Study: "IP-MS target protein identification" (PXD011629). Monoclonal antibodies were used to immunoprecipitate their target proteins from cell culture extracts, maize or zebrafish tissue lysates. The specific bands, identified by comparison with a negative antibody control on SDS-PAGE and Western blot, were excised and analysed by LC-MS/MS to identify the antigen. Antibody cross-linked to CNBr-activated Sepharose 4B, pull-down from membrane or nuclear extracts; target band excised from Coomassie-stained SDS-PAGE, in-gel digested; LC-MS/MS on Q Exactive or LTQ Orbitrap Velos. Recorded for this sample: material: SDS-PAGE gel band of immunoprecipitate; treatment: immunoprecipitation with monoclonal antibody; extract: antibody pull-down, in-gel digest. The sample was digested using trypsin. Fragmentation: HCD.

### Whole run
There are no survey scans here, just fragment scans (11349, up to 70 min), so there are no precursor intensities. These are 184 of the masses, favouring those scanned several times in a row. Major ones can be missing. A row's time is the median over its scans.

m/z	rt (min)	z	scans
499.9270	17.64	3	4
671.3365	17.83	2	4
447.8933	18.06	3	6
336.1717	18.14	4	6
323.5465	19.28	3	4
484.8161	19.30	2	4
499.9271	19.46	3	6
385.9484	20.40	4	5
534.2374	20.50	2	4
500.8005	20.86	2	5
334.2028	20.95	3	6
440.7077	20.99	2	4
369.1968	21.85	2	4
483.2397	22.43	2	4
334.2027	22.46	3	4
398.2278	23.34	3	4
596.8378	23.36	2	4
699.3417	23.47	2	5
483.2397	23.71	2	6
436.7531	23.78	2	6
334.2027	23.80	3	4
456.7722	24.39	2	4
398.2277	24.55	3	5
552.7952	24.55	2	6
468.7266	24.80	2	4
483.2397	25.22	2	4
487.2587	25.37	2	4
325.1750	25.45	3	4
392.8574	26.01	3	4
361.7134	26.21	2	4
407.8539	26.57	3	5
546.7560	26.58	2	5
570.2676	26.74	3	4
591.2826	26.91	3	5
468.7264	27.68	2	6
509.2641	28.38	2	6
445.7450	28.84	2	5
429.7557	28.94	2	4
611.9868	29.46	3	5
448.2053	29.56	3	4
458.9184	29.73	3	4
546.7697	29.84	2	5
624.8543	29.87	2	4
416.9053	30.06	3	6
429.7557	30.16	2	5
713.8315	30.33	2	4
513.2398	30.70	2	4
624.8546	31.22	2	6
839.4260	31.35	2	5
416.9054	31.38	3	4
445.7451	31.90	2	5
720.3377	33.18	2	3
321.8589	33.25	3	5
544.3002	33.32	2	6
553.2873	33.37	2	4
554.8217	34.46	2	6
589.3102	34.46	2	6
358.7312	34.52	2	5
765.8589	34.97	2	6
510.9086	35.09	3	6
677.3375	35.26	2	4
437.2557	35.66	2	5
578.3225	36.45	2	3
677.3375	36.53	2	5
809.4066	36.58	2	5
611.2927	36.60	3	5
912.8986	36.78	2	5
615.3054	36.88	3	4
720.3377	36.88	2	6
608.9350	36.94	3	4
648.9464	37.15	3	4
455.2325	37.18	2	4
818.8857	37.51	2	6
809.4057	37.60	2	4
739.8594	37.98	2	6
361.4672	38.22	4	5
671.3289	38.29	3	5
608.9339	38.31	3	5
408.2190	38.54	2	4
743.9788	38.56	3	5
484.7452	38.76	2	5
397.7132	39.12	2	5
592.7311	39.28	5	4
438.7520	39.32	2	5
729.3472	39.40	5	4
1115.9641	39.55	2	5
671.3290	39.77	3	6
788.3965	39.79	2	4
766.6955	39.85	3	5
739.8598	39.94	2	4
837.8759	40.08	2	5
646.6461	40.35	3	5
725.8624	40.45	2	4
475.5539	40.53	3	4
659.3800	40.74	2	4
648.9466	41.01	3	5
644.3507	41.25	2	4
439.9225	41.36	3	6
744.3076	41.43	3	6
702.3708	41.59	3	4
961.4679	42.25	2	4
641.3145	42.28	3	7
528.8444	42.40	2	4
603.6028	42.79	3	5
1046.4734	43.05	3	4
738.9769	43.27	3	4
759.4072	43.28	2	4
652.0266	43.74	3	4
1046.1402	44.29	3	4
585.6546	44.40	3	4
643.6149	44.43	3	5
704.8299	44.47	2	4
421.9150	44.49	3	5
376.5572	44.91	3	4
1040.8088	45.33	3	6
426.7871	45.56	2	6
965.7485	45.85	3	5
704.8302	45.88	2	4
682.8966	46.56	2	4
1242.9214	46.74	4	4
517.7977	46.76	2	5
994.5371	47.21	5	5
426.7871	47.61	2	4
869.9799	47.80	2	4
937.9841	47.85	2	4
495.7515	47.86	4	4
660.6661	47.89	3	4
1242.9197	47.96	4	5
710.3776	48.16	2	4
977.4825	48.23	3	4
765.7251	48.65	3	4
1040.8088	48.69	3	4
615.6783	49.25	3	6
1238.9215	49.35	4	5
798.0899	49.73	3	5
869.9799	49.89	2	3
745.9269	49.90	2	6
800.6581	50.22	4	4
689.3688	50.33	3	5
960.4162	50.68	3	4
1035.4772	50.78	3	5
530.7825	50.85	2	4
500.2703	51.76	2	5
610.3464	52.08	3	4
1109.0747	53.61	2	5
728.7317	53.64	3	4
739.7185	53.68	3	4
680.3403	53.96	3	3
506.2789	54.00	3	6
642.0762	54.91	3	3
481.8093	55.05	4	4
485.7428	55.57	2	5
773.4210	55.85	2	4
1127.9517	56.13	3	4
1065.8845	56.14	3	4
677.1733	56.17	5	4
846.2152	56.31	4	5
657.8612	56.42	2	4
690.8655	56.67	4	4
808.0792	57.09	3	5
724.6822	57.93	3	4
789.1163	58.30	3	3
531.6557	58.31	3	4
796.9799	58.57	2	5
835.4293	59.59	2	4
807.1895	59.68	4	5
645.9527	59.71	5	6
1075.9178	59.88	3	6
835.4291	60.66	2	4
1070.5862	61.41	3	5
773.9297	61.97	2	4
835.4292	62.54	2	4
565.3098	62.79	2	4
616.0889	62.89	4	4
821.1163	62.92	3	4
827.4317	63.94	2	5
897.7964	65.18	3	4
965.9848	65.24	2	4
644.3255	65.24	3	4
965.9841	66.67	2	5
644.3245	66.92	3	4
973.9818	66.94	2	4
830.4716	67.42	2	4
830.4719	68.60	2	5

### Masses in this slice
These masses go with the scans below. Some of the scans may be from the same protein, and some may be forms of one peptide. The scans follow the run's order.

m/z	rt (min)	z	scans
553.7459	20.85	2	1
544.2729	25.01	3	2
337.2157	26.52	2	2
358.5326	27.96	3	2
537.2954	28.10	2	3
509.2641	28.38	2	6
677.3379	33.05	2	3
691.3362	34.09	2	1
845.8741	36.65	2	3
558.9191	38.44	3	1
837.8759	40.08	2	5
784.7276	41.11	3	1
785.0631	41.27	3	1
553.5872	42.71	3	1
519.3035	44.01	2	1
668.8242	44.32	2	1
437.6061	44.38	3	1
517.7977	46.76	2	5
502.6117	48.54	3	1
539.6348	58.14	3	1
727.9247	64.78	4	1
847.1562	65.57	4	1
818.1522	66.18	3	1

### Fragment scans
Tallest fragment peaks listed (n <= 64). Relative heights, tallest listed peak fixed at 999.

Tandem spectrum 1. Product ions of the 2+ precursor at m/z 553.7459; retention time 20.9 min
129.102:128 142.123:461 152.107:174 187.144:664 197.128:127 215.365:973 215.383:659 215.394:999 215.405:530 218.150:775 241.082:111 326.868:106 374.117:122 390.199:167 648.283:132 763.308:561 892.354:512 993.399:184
Rank 1: LTEDEEGN(+0.98)AK (98%)
Peak annotations:
y1-18	129.102
a2	187.144
b2-18	197.128
y2	218.150
int. EDE	374.117
y4	390.199
y6	648.283
y7	763.308
y8	892.354
y9	993.399

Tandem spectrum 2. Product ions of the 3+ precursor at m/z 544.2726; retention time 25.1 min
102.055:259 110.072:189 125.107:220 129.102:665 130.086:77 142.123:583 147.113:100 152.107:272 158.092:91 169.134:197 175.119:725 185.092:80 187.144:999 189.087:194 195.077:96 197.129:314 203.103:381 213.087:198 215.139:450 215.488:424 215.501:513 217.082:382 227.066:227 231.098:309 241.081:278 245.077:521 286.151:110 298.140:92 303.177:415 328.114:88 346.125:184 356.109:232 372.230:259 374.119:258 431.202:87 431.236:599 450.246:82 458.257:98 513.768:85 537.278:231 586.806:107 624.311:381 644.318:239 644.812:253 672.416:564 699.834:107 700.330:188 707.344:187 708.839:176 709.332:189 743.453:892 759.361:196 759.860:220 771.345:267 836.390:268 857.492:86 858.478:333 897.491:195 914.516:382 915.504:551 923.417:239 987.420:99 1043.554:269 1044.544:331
Rank 1: LTEDEEGNAKLQQR (99%)
Peak annotations:
E immonium	102.055
y1-17	158.092
y1	175.119
a2	187.144
b2-18	197.129
int. TE-28	203.103
int. TE-18	213.087
b2	215.139
int. ED-28	217.082
int. ED-18	227.066
int. TE	231.098
int. ED	245.077
y2-17	286.151
y2	303.177
int. TED-18	328.114
int. TED	346.125
int. EDE-18	356.109
y6(2+)	372.230
int. EDE	374.119
y3	431.236
y9-17(2+)	513.768
y10(2+)	586.806
y11(2+)	644.318
y5	672.416
y12-18(2+)	699.834
y12-17(2+)	700.330
y12(2+)	708.839
y6	743.453
y13(2+)	759.361
y13(2+) iso1	759.860
y7	857.492
y8-17	897.491
y8	914.516
y9	1043.554
Probable second peptide in the scan: VSEM(+15.99)SSFQR, 2+, precursor 543.75. Ions: y3 450.246, y4 537.278, y5 624.311, y6 771.345, y8 987.420

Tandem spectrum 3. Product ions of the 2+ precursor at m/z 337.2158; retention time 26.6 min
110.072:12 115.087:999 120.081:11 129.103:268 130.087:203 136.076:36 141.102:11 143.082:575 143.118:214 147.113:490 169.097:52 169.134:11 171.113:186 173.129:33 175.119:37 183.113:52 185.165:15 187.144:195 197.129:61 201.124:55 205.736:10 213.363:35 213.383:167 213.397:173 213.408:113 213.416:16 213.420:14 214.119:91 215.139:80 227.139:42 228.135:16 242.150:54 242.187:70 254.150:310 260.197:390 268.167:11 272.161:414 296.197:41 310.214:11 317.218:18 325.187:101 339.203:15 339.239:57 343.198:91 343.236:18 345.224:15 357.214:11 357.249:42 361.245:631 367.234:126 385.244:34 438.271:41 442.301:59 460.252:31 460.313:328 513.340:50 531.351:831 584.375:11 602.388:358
Rank 1: AAAVTLK (99%)
Peak annotations:
a2	115.087
y1-18	129.103
y1-17	130.087
b2	143.082
int. AV-28	143.118
y1	147.113
int. AV	171.113
int. VT-28	173.129
int. VT-18	183.113
int. TL-28	187.144
int. TL-18	197.129
int. VT	201.124
b3	214.119
int. TL	215.139
int. AAV	242.150
y2-18	242.187
int. AVT-18	254.150
y2	260.197
int. AVT	272.161
int. AAVT	343.198
y3-18	343.236
y3	361.245
int. AVTL	385.244
y4-18	442.301
y4	460.313
y5-18	513.340
y5	531.351
y6-18	584.375
y6	602.388

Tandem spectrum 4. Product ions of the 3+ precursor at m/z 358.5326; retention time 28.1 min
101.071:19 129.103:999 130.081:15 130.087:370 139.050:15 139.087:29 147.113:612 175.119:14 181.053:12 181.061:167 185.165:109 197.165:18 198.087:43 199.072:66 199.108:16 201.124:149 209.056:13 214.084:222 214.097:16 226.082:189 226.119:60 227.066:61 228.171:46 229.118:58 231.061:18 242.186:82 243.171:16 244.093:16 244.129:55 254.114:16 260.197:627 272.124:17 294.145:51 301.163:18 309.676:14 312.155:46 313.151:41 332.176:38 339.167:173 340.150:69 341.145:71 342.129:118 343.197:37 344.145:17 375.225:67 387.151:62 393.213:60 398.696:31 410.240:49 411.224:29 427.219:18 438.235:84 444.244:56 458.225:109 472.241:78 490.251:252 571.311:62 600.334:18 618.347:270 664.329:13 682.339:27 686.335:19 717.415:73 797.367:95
Rank 1: QDLVKDDIK (99%)
Peak annotations:
a1	101.071
y1-18	129.103
y1-17	130.087
y1	147.113
int. DL-28	201.124
b2-18	226.082
b2-17	227.066
int. VK	228.171
int. DL	229.118
int. DD	231.061
y2-18	242.186
y2-17	243.171
b2	244.093
int. KD	244.129
y2	260.197
y5-17(2+)	301.163
y5(2+)	309.676
b3-18	339.167
b3-17	340.150
int. VKD	343.197
int. DDI	344.145
y3	375.225
b7-18(2+)	398.696
b4-18	438.235
int. VKDD	458.225
y4-18	472.241
y4	490.251
y5-18	600.334
y5	618.347
b6-17	682.339
y6	717.415
b7-17	797.367

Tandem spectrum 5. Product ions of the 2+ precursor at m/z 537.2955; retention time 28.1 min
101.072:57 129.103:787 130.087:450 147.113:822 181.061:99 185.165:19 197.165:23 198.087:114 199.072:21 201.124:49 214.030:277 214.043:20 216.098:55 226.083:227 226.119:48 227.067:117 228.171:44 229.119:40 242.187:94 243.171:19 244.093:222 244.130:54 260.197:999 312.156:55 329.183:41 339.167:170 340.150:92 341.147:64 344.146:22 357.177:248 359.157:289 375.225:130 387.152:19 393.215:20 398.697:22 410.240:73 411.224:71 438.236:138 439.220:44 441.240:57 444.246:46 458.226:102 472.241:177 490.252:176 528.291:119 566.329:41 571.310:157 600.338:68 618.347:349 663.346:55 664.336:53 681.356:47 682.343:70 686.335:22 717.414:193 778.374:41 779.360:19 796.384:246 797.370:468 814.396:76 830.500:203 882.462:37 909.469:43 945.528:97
The same neutral mass as scan 4, at another charge and at about the same time. The peaks in common include that scan's b2, y1, y2, y3, y4, y5 and y6.
Rank 1: QDLVKDDIK (99%)
Peak annotations:
a1	101.072
y1-18	129.103
y1-17	130.087
y1	147.113
int. DL-28	201.124
a2	216.098
b2-18	226.083
b2-17	227.067
int. VK	228.171
int. DL	229.119
y2-18	242.187
y2-17	243.171
b2	244.093
int. KD	244.130
y2	260.197
a3	329.183
b3-18	339.167
b3-17	340.150
int. DDI	344.146
b3	357.177
int. KDD	359.157
y3	375.225
b7-18(2+)	398.697
b4-18	438.236
b4-17	439.220
int. VKDD	458.226
y4-18	472.241
y4	490.252
parent-18(2+)	528.291
b5-18	566.329
y5-18	600.338
y5	618.347
b6-18	681.356
b6-17	682.343
y6	717.414
b7-18	796.384
b7-17	797.370
b7	814.396
y7	830.500
b8-18	909.469
y8	945.528

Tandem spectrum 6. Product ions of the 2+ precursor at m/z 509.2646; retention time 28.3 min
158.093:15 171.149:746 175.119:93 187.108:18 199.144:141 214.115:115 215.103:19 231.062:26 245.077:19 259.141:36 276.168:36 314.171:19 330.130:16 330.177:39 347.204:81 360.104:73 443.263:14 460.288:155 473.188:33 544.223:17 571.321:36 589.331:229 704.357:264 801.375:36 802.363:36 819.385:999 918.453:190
Rank 1: VVDDELATR (99%)
Peak annotations:
y1-17	158.093
a2	171.149
y1	175.119
int. VD-28	187.108
b2	199.144
int. VD	215.103
int. DD	231.062
int. DE	245.077
y2-17	259.141
y2	276.168
b3	314.171
int. VDD	330.130
y3-17	330.177
y3	347.204
int. DDE	360.104
y4-17	443.263
y4	460.288
int. DDEL	473.188
y5-18	571.321
y5	589.331
y6	704.357
y7-18	801.375
y7-17	802.363
y7	819.385
y8	918.453

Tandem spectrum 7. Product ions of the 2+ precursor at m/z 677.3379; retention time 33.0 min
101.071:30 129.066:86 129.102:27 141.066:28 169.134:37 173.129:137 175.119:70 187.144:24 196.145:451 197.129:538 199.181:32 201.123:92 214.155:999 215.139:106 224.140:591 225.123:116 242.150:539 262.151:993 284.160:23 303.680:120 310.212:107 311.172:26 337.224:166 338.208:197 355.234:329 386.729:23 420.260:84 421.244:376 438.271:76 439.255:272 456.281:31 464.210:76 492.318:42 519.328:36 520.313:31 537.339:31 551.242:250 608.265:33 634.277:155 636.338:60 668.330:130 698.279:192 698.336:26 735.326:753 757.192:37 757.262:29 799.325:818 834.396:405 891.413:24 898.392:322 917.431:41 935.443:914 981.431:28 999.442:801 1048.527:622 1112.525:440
Rank 1: QLITVTM(+15.99)SSDSR (99%)
Peak annotations:
a1	101.071
int. TV-28	173.129
y1	175.119
int. IT-28	187.144
int. IT-18	197.129
int. TV	201.123
a2	214.155
int. IT	215.139
b2-18	224.140
b2-17	225.123
b2	242.150
y2	262.151
b3-18	337.224
b3-17	338.208
b3	355.234
b4-18	438.271
b4-17	439.255
b4	456.281
y4	464.210
b5-18	537.339
y5	551.242
y6-64	634.277
parent-18(2+)	668.330
y6	698.279
y7-64	735.326
y7	799.325
y8-64	834.396
y8	898.392
y9-64	935.443
y9-18	981.431
y9	999.442
y10-64	1048.527
y10	1112.525

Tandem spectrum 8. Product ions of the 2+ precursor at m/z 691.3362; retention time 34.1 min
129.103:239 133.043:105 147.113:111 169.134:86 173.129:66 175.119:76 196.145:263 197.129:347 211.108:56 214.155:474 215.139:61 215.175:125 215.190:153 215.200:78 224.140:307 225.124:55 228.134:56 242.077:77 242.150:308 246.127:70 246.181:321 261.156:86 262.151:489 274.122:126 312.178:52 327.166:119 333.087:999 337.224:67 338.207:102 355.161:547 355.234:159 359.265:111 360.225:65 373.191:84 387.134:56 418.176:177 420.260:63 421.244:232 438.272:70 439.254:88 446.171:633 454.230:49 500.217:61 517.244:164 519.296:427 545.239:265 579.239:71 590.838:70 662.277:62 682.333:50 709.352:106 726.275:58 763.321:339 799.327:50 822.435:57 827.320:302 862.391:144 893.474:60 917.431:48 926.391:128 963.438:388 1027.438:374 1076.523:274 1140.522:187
Rank 1: QLITVTM(+15.99)S(+27.99)SDSR (45%) / QLITVTM(+15.99)SS(+27.99)DSR (40%)
Peak annotations (best match):
y1	175.119
a2	214.155
b2-18	224.140
b2-17	225.124
b2	242.150
y2	262.151
b3-18	337.224
b3-17	338.207
b3	355.234
b4-18	438.272
b4-17	439.254
y5	579.239
y6-64	662.277
parent-18(2+)	682.333
y6	726.275
y7-64	763.321
y7	827.320
y8-64	862.391
y8	926.391
y9-64	963.438
y9	1027.438
y10-64	1076.523
y10	1140.522

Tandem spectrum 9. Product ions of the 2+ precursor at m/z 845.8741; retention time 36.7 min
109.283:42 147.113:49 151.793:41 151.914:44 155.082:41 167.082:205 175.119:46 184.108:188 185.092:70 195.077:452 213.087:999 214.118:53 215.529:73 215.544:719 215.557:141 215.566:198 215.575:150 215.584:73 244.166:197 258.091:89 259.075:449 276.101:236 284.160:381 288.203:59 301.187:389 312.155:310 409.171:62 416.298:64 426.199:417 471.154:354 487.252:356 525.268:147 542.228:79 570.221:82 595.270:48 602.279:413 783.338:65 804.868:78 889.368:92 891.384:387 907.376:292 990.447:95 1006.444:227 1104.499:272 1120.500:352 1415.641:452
Rank 1: QM(+15.99)PDVNVSW(+15.99)DGEGPK (75%) / anything else (25%)
Peak annotations:
y1	147.113
int. GP	155.082
int. PD-28	185.092
int. PD	213.087
int. VN	214.118
y2	244.166
b2-18	258.091
b2-17	259.075
b2	276.101
y3-17	284.160
y3	301.187
int. PDV	312.155
int. PDVN	426.199
b4-17	471.154
y5	487.252
int. PDVNV	525.268
b5-17	570.221
y6	602.279
b7-17	783.338
y8	891.384
y9	990.447
y10	1104.499
y13	1415.641

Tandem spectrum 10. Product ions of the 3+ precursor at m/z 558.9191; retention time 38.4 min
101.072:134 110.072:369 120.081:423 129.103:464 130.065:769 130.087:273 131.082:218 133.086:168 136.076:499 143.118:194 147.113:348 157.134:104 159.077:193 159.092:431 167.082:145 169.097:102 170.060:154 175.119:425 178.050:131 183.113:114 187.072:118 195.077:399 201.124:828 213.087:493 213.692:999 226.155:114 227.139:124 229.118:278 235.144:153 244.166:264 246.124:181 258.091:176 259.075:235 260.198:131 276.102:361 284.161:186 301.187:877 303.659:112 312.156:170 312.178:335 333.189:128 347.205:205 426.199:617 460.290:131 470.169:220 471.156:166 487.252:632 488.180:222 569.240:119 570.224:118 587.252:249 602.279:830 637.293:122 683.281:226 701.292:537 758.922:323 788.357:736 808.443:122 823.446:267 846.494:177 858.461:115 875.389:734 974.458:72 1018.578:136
Rank 1: QM(+15.99)PDVNVSWDGEGPK (99%)
Peak annotations:
a1	101.072
y1-18	129.103
y1-17	130.087
y1	147.113
int. GE-28	159.077
W immonium	159.092
int. GE	187.072
int. PD	213.087
y2-18	226.155
y2-17	227.139
y2	244.166
b2-18	258.091
b2-17	259.075
b2	276.102
y3-17	284.161
y3	301.187
int. PDV	312.156
int. PDVN	426.199
b4-18	470.169
b4-17	471.156
y5	487.252
b4	488.180
b5-18	569.240
b5-17	570.224
b5	587.252
y6	602.279
b6-64	637.293
b6-18	683.281
b6	701.292
y7	788.357
y8	875.389
y9	974.458

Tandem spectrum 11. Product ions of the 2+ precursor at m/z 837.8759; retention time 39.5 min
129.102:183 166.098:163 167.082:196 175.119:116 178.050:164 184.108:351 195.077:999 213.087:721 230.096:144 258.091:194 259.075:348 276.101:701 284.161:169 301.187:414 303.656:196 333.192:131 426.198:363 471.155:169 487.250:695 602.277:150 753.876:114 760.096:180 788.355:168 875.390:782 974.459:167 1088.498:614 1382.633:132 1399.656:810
Same neutral mass as scan 10, in a different charge state. Recurring here: scan 10's b2, y3, y5, y6, y7, y8 and y9.
Rank 1: QM(+15.99)PDVNVSWDGEGPK (99%)
Peak annotations:
y1-18	129.102
int. PD	213.087
b2-18	258.091
b2-17	259.075
b2	276.101
y3-17	284.161
y3	301.187
int. PDVN	426.198
b4-17	471.155
y5	487.250
y6	602.277
y7	788.355
y8	875.390
y9	974.459
y10	1088.498
y13-17	1382.633
y13	1399.656

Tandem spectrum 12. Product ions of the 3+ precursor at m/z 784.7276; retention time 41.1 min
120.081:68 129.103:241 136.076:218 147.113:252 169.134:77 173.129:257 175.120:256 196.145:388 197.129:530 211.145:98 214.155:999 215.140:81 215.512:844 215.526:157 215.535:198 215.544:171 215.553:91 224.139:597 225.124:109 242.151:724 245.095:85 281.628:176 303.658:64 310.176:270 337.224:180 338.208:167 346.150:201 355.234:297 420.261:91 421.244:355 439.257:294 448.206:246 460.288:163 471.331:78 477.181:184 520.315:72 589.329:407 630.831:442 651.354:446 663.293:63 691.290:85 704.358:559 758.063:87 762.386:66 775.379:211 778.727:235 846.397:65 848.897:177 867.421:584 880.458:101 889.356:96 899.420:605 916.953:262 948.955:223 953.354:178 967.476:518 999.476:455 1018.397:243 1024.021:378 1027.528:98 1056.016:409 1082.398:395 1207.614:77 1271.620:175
Compared with scan 7, the neutral mass is about 998.50 Da heavier. The peaks in common include scan 7's b2, b3 and y1.
Rank 1: QLITVTM(+15.99)SSDSRVVDDELATR (99%)
Peak annotations:
y1	175.120
int. IT-18	197.129
a2	214.155
int. IT	215.140
b2-18	224.139
b2-17	225.124
b2	242.151
b3-18	337.224
b3-17	338.208
b3	355.234
b4-17	439.257
y4	460.288
y5	589.329
y11(2+)	630.831
y6	704.358
y14(2+)	775.379
parent-18(3+)	778.727
y15(2+)	848.897
y16-64(2+)	867.421
y16(2+)	899.420
y17-64(2+)	916.953
y17(2+)	948.955
y18-64(2+)	967.476
y18(2+)	999.476
y19-64(2+)	1024.021
y19(2+)	1056.016

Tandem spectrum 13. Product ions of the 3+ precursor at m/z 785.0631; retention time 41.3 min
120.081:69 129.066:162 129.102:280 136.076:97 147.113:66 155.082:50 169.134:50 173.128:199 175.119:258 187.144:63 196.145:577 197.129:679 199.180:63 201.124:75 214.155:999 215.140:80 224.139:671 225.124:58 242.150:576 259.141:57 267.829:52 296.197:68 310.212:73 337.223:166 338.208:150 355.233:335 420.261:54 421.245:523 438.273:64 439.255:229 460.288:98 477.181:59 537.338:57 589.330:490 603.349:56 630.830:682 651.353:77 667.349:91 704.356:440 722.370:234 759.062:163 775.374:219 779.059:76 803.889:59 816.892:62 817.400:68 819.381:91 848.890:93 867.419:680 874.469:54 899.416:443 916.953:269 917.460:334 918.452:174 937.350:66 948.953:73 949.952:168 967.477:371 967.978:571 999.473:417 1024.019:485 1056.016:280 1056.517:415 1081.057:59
Rank 1: QLITVTM(+15.99)SSDSRVVDDELATR selected as M+1 (99%)
Peak annotations:
int. TV-28	173.128
y1	175.119
int. IT-28	187.144
int. IT-18	197.129
int. TV	201.124
a2	214.155
int. IT	215.140
b2-18	224.139
b2-17	225.124
b2	242.150
y2-17	259.141
b3-18	337.223
b3-17	338.208
b3	355.233
b4-18	438.273
b4-17	439.255
y4	460.288
b5-18	537.338
y5	589.330
y11(2+)	630.830
y6	704.356
y14(2+)	775.374
parent-17(3+)	779.059
y15-64(2+)	816.892
y15-64(2+) iso1	817.400
y7	819.381
y15(2+)	848.890
y16-64(2+)	867.419
y16(2+)	899.416
y17-64(2+)	916.953
y17-64(2+) iso1	917.460
y8	918.452
y17(2+)	948.953
y18-64(2+)	967.477
y18-64(2+) iso1	967.978
y18(2+)	999.473
y19-64(2+)	1024.019
y19(2+)	1056.016
y19(2+) iso1	1056.517

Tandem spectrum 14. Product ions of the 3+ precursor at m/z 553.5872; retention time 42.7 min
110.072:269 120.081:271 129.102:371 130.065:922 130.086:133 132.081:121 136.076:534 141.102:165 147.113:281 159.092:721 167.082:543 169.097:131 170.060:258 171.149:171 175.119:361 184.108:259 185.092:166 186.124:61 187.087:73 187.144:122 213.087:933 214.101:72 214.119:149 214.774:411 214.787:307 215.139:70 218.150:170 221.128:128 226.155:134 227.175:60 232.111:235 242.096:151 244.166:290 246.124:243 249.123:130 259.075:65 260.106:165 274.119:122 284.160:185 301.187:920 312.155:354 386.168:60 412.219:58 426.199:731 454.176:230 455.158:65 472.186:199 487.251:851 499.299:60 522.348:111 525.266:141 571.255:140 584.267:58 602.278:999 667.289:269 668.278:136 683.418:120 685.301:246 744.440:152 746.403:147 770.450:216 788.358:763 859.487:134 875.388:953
Against scan 10, this peptide measures about 16.00 Da lighter. Shared peaks include scan 10's y1, y2, y3, y5, y6, y7 and y8. Shifted by that mass: that scan's b2 to 260.106, b4 to 472.186, b5 to 571.255, b6 to 685.301.
Rank 1: QMPDVNVSWDGEGPK (99%)
Peak annotations:
y1-18	129.102
y1-17	130.086
y1	147.113
W immonium	159.092
int. PD-28	185.092
int. VN-28	186.124
int. PD	213.087
int. VN	214.119
y2-18	226.155
a2	232.111
b2-18	242.096
y2	244.166
int. SW-28	246.124
b2	260.106
int. SW	274.119
y3-17	284.160
y3	301.187
int. PDV	312.155
y7-17(2+)	386.168
y4-18	412.219
int. PDVN	426.199
b4-18	454.176
b4-17	455.158
b4	472.186
y5	487.251
int. PDVNV	525.266
b5	571.255
y6-18	584.267
y6	602.278
b6-18	667.289
b6-17	668.278
b6	685.301
y7	788.358
y8	875.388

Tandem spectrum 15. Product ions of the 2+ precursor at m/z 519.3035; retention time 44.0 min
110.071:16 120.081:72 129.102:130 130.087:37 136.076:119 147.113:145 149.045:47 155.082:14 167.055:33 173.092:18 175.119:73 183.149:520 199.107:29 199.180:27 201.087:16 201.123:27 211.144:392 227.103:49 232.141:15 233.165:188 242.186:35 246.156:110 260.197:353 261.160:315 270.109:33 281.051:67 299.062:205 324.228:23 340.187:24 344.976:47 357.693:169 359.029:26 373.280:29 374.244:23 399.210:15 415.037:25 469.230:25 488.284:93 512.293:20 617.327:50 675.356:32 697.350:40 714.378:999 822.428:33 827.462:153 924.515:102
Rank 1: IPIPELEAR (99%)
Peak annotations:
int. EA-28	173.092
y1	175.119
a2	183.149
int. PE-28	199.107
int. EA	201.087
b2	211.144
int. PE	227.103
y2	246.156
b3	324.228
int. IPE	340.187
y6(2+)	357.693
int. PELE	469.230
y4	488.284
y5	617.327
y6-17	697.350
y6	714.378
y7	827.462
y8	924.515

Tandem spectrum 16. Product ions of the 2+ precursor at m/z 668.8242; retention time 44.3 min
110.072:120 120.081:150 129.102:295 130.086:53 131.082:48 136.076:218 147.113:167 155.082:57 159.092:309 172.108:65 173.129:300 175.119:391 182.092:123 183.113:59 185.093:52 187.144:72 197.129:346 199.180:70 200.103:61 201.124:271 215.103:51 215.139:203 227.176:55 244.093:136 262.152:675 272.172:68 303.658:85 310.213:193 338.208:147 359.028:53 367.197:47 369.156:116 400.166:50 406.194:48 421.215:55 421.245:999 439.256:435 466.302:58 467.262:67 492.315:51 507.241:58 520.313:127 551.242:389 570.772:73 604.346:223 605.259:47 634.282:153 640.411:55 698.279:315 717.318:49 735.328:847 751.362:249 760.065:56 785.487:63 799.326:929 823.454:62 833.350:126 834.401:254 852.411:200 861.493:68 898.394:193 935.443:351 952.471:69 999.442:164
Against scan 7, this peptide measures about 17.03 Da lighter. Shared peaks include that scan's y1, y2, y5, y6, y7, y8 and y9. Shifted by that mass: that scan's b3 to 338.208, b4 to 439.256.
Rank 1: (-17.03)-QLITVTM(+15.99)SSDSR (99%)
Peak annotations:
int. TV-28	173.129
y1	175.119
int. TV-18	183.113
int. IT-28	187.144
a2	197.129
int. LI-28	199.180
int. TV	201.124
int. IT	215.139
int. LI	227.176
y2	262.152
a3	310.213
b3	338.208
y7(2+)	400.166
b4-18	421.245
b4	439.256
b5-18	520.313
y5	551.242
y6-64	634.282
y6	698.279
y7-64	735.328
y7	799.326
y8-64	834.401
y8	898.394
y9-64	935.443
y9	999.442

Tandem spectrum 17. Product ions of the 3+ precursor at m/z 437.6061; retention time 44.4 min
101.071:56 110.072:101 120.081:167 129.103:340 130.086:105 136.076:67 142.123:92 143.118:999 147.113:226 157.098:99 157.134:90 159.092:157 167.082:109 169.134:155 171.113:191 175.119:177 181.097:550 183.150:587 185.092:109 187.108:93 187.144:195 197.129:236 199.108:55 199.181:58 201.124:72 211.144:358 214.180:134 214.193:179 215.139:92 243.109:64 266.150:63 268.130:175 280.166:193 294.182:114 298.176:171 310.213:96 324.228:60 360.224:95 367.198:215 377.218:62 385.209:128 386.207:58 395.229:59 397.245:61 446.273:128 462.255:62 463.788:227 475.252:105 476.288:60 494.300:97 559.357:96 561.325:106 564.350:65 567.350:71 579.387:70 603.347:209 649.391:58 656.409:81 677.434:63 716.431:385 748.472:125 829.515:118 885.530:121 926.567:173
Rank 1: GLLTPIIKDAAAK (99%)
Peak annotations:
y1-18	129.103
y1-17	130.086
a2	143.118
y1	147.113
b2	171.113
y2-17	201.124
int. PII	324.228
y4	360.224
int. KDAA	386.207
y9(2+)	463.788
y5	475.252
int. PIIKD	567.350
y6	603.347
y7	716.431
y8	829.515
y9	926.567

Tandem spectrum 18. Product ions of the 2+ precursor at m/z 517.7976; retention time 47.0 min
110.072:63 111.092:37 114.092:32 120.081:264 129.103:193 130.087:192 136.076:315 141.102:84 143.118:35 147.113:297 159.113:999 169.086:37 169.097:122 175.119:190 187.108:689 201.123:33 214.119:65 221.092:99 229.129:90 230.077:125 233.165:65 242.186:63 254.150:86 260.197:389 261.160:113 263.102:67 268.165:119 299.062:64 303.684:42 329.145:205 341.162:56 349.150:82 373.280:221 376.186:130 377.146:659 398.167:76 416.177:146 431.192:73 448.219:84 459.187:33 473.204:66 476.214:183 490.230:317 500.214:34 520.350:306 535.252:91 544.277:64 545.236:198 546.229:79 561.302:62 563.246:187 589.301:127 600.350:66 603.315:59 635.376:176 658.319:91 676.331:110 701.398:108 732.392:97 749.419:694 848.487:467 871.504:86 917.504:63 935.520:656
Rank 1: VSVNDFIIK (99%)
Peak annotations:
F immonium	120.081
y1-18	129.103
y1-17	130.087
y1	147.113
a2	159.113
b2-18	169.097
b2	187.108
int. VN	214.119
int. ND	230.077
int. FI-28	233.165
y2-18	242.186
y2	260.197
int. FI	261.160
int. DF	263.102
b3-18	268.165
int. VND	329.145
y3	373.280
int. DFI	376.186
int. NDF	377.146
int. SVND	416.177
int. VNDF	476.214
int. NDFI	490.230
y4	520.350
y5	635.376
y6-17	732.392
y6	749.419
y7	848.487
y8-18	917.504
y8	935.520

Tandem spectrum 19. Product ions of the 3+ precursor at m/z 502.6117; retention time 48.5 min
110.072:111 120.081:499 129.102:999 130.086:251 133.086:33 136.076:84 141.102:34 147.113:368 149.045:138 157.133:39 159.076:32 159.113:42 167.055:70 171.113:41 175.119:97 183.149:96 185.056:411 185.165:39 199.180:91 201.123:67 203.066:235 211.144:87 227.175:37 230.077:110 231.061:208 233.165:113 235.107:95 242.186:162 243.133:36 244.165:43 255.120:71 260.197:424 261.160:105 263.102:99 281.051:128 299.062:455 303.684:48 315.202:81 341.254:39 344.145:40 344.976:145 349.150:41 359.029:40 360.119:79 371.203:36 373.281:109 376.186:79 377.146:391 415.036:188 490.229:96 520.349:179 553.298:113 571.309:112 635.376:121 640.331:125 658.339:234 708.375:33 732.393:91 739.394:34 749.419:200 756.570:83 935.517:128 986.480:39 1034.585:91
Against scan 18, the neutral mass is about 471.23 Da heavier. The peaks in common include scan 18's y1, y2, y3, y4, y5, y6 and y8. Shifted by that mass: that scan's b2 to 658.339 (b6 here).
Rank 1: DDIKVSVNDFIIK (99%)
Peak annotations:
F immonium	120.081
y1-18	129.102
y1-17	130.086
y1	147.113
int. II-28	199.180
a2	203.066
int. II	227.175
int. ND	230.077
b2	231.061
int. FI-28	233.165
int. DF-28	235.107
y2-18	242.186
y2	260.197
int. FI	261.160
int. DF	263.102
int. KVS	315.202
int. IKV	341.254
b3	344.145
y3	373.281
int. DFI	376.186
int. NDF	377.146
int. NDFI	490.229
y4	520.349
b5-18	553.298
b5	571.309
y5	635.376
b6-18	640.331
b6	658.339
y6-17	732.393
b7-18	739.394
y6	749.419
y8	935.517
b9	986.480
y9	1034.585

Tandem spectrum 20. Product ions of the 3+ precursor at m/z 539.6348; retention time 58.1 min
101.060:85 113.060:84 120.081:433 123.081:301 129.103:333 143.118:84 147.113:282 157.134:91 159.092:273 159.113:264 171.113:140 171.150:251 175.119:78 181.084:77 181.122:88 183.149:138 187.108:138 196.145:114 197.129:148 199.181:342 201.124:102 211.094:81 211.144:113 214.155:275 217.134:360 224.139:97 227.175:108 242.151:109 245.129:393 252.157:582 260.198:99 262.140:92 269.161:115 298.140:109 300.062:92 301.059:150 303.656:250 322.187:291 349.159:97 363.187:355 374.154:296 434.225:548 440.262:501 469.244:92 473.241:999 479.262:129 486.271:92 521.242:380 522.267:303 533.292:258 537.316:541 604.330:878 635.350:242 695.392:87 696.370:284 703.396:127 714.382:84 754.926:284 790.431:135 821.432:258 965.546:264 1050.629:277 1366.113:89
Rank 1: QLPFIDISVAVATDK (99%)
Peak annotations:
F immonium	120.081
y1-18	129.103
y1	147.113
a2	214.155
b2-18	224.139
b2	242.151
y2	262.140
y3	363.187
y4	434.225
b4-17	469.244
int. PFID	473.241
b4	486.271
y5	533.292
y6	604.330
b6-18	696.370
y7	703.396
b6	714.382
y8	790.431

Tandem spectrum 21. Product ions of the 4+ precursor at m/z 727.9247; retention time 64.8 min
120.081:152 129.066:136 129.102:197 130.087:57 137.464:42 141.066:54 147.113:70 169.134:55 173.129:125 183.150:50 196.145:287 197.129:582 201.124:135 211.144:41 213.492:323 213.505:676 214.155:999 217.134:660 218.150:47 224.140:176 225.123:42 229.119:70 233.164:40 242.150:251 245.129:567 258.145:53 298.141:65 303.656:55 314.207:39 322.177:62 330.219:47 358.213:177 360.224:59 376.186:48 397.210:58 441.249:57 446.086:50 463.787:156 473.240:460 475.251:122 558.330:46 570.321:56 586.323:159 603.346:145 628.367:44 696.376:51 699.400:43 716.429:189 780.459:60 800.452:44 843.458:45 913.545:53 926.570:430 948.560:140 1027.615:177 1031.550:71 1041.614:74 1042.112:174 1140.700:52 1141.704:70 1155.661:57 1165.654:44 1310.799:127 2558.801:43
Relative to scan 17, this peptide measures about 1597.87 Da heavier. Recurring here: that scan's y1, y4, y5, y6, y7, y9 and y9(2+).
Rank 1: QLPFIDISVAVATDKGLLTPIIKDAAAK (99%)
Peak annotations:
F immonium	120.081
y1-18	129.102
y1-17	130.087
y1	147.113
int. LP-28	183.150
y2-17	201.124
int. LP	211.144
a2	214.155
int. PF-28	217.134
y2	218.150
b2-18	224.140
b2-17	225.123
int. ID	229.119
b2	242.150
int. PF	245.129
int. SVA	258.145
b3-17	322.177
int. LPF	358.213
y4	360.224
int. FID	376.186
y9(2+)	463.787
int. PFID	473.240
y5	475.251
y6-17	586.323
y6	603.346
b6-18	696.376
y7-17	699.400
y7	716.429
y9	926.570
y19(2+)	948.560
y10	1027.615
y21(2+)	1041.614
y21(2+) iso1	1042.112
y11	1140.700
y11 iso1	1141.704
y23(2+)	1155.661
b11-18	1165.654
y13	1310.799

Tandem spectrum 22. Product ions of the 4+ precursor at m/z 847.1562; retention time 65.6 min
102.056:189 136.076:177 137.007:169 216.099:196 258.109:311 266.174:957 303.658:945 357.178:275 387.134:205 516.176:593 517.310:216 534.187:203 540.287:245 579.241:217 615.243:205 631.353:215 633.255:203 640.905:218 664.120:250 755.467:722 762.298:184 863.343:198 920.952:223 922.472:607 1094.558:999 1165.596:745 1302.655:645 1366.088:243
Rank 1: EM(+15.99)QEVETNLQEVVFDYLHATAYQNTALGR (90%)
Peak annotations:
a1	102.056
Y immonium	136.076
int. TN	216.099
int. QE	258.109
int. QEV	357.178
b3-18	387.134
b4-18	516.176
y5	517.310
b4	534.187
b5-18	615.243
y6	631.353
b5	633.255
b6	762.298
b7	863.343
y16(2+)	920.952
y8	922.472
y10	1094.558
y11	1165.596
y12	1302.655

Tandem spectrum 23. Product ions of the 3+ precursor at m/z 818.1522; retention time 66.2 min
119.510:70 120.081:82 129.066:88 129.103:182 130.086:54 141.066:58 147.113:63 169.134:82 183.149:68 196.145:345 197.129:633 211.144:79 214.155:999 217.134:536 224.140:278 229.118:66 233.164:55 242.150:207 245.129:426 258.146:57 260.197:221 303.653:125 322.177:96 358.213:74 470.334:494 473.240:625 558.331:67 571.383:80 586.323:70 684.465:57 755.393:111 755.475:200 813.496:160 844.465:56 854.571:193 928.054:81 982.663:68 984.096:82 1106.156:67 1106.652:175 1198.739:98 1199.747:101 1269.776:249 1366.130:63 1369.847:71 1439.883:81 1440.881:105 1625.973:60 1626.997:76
Relative to scan 21, the neutral mass is about 456.23 Da lighter. Shared peaks include that scan's b2 and y1. Moved by the same mass: scan 21's y7 to 260.197 (y2 here), y9 to 470.334 (y4 here), y10 to 571.383 (y5 here), y11 to 684.465 (y6 here), y13 to 854.571 (y8 here).
Rank 1: QLPFIDISVAVATDKGLLTPIIK (99%)
Peak annotations:
F immonium	120.081
y1-18	129.103
y1-17	130.086
y1	147.113
int. LP-28	183.149
int. LP	211.144
a2	214.155
int. PF-28	217.134
b2-18	224.140
int. ID	229.118
b2	242.150
int. PF	245.129
int. SVA	258.146
y2	260.197
b3-17	322.177
int. LPF	358.213
y4	470.334
int. PFID	473.240
y5	571.383
int. PFIDI	586.323
y6	684.465
y16(2+)	813.496
y8	854.571
y9	982.663
y19(2+)	984.096
y21(2+)	1106.156
y11	1198.739
y11 iso1	1199.747
y12	1269.776
y14	1439.883
y14 iso1	1440.881
y16	1625.973

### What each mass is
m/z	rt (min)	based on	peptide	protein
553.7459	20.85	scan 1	LTEDEEGN(+0.98)AK	PDHX
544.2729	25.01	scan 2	LTEDEEGNAKLQQR	PDHX
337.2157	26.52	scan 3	AAAVTLK	PDHX
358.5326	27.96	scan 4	QDLVKDDIK	PDHX
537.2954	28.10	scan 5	QDLVKDDIK	PDHX
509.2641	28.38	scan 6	VVDDELATR	PDHX
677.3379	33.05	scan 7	QLITVTM(+15.99)SSDSR	PDHX
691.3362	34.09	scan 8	QLITVTM(+15.99)S(+27.99)SDSR (site uncertain)	PDHX
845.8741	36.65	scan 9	QM(+15.99)PDVNVSW(+15.99)DGEGPK (uncertain)	PDHX, if the peptide is right
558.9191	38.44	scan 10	QM(+15.99)PDVNVSWDGEGPK	PDHX
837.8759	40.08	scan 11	QM(+15.99)PDVNVSWDGEGPK	PDHX
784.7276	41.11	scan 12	QLITVTM(+15.99)SSDSRVVDDELATR	PDHX
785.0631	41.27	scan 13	QLITVTM(+15.99)SSDSRVVDDELATR selected as M+1	PDHX
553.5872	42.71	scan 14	QMPDVNVSWDGEGPK	PDHX
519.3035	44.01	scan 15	IPIPELEAR	PMPCB
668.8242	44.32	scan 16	(-17.03)-QLITVTM(+15.99)SSDSR	PDHX
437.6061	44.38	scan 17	GLLTPIIKDAAAK	PDHX
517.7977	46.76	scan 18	VSVNDFIIK	PDHX
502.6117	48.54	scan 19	DDIKVSVNDFIIK	PDHX
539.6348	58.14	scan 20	QLPFIDISVAVATDK	PDHX
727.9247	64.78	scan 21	QLPFIDISVAVATDKGLLTPIIKDAAAK	PDHX
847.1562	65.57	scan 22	EM(+15.99)QEVETNLQEVVFDYLHATAYQNTALGR	PMPCB
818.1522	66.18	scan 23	QLPFIDISVAVATDKGLLTPIIK	PDHX

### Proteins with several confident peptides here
- Scans 1, 2, 3, 4, 5, 6, 7, 8, 10, 11, 12, 13, 14, 16, 17, 18, 19, 20, 21 and 23: 14 peptides of Pyruvate dehydrogenase protein X component, mitochondrial (PDHX, O00330, Homo sapiens). These scans cover residues 317-384 and 451-485 of its 501 residues. Scan 9 may belong here too.
- Scans 15 and 22: 2 peptides of Mitochondrial-processing peptidase subunit beta (PMPCB, O75439, Homo sapiens). These scans cover residues 181-209 and 433-441 of its 489 residues.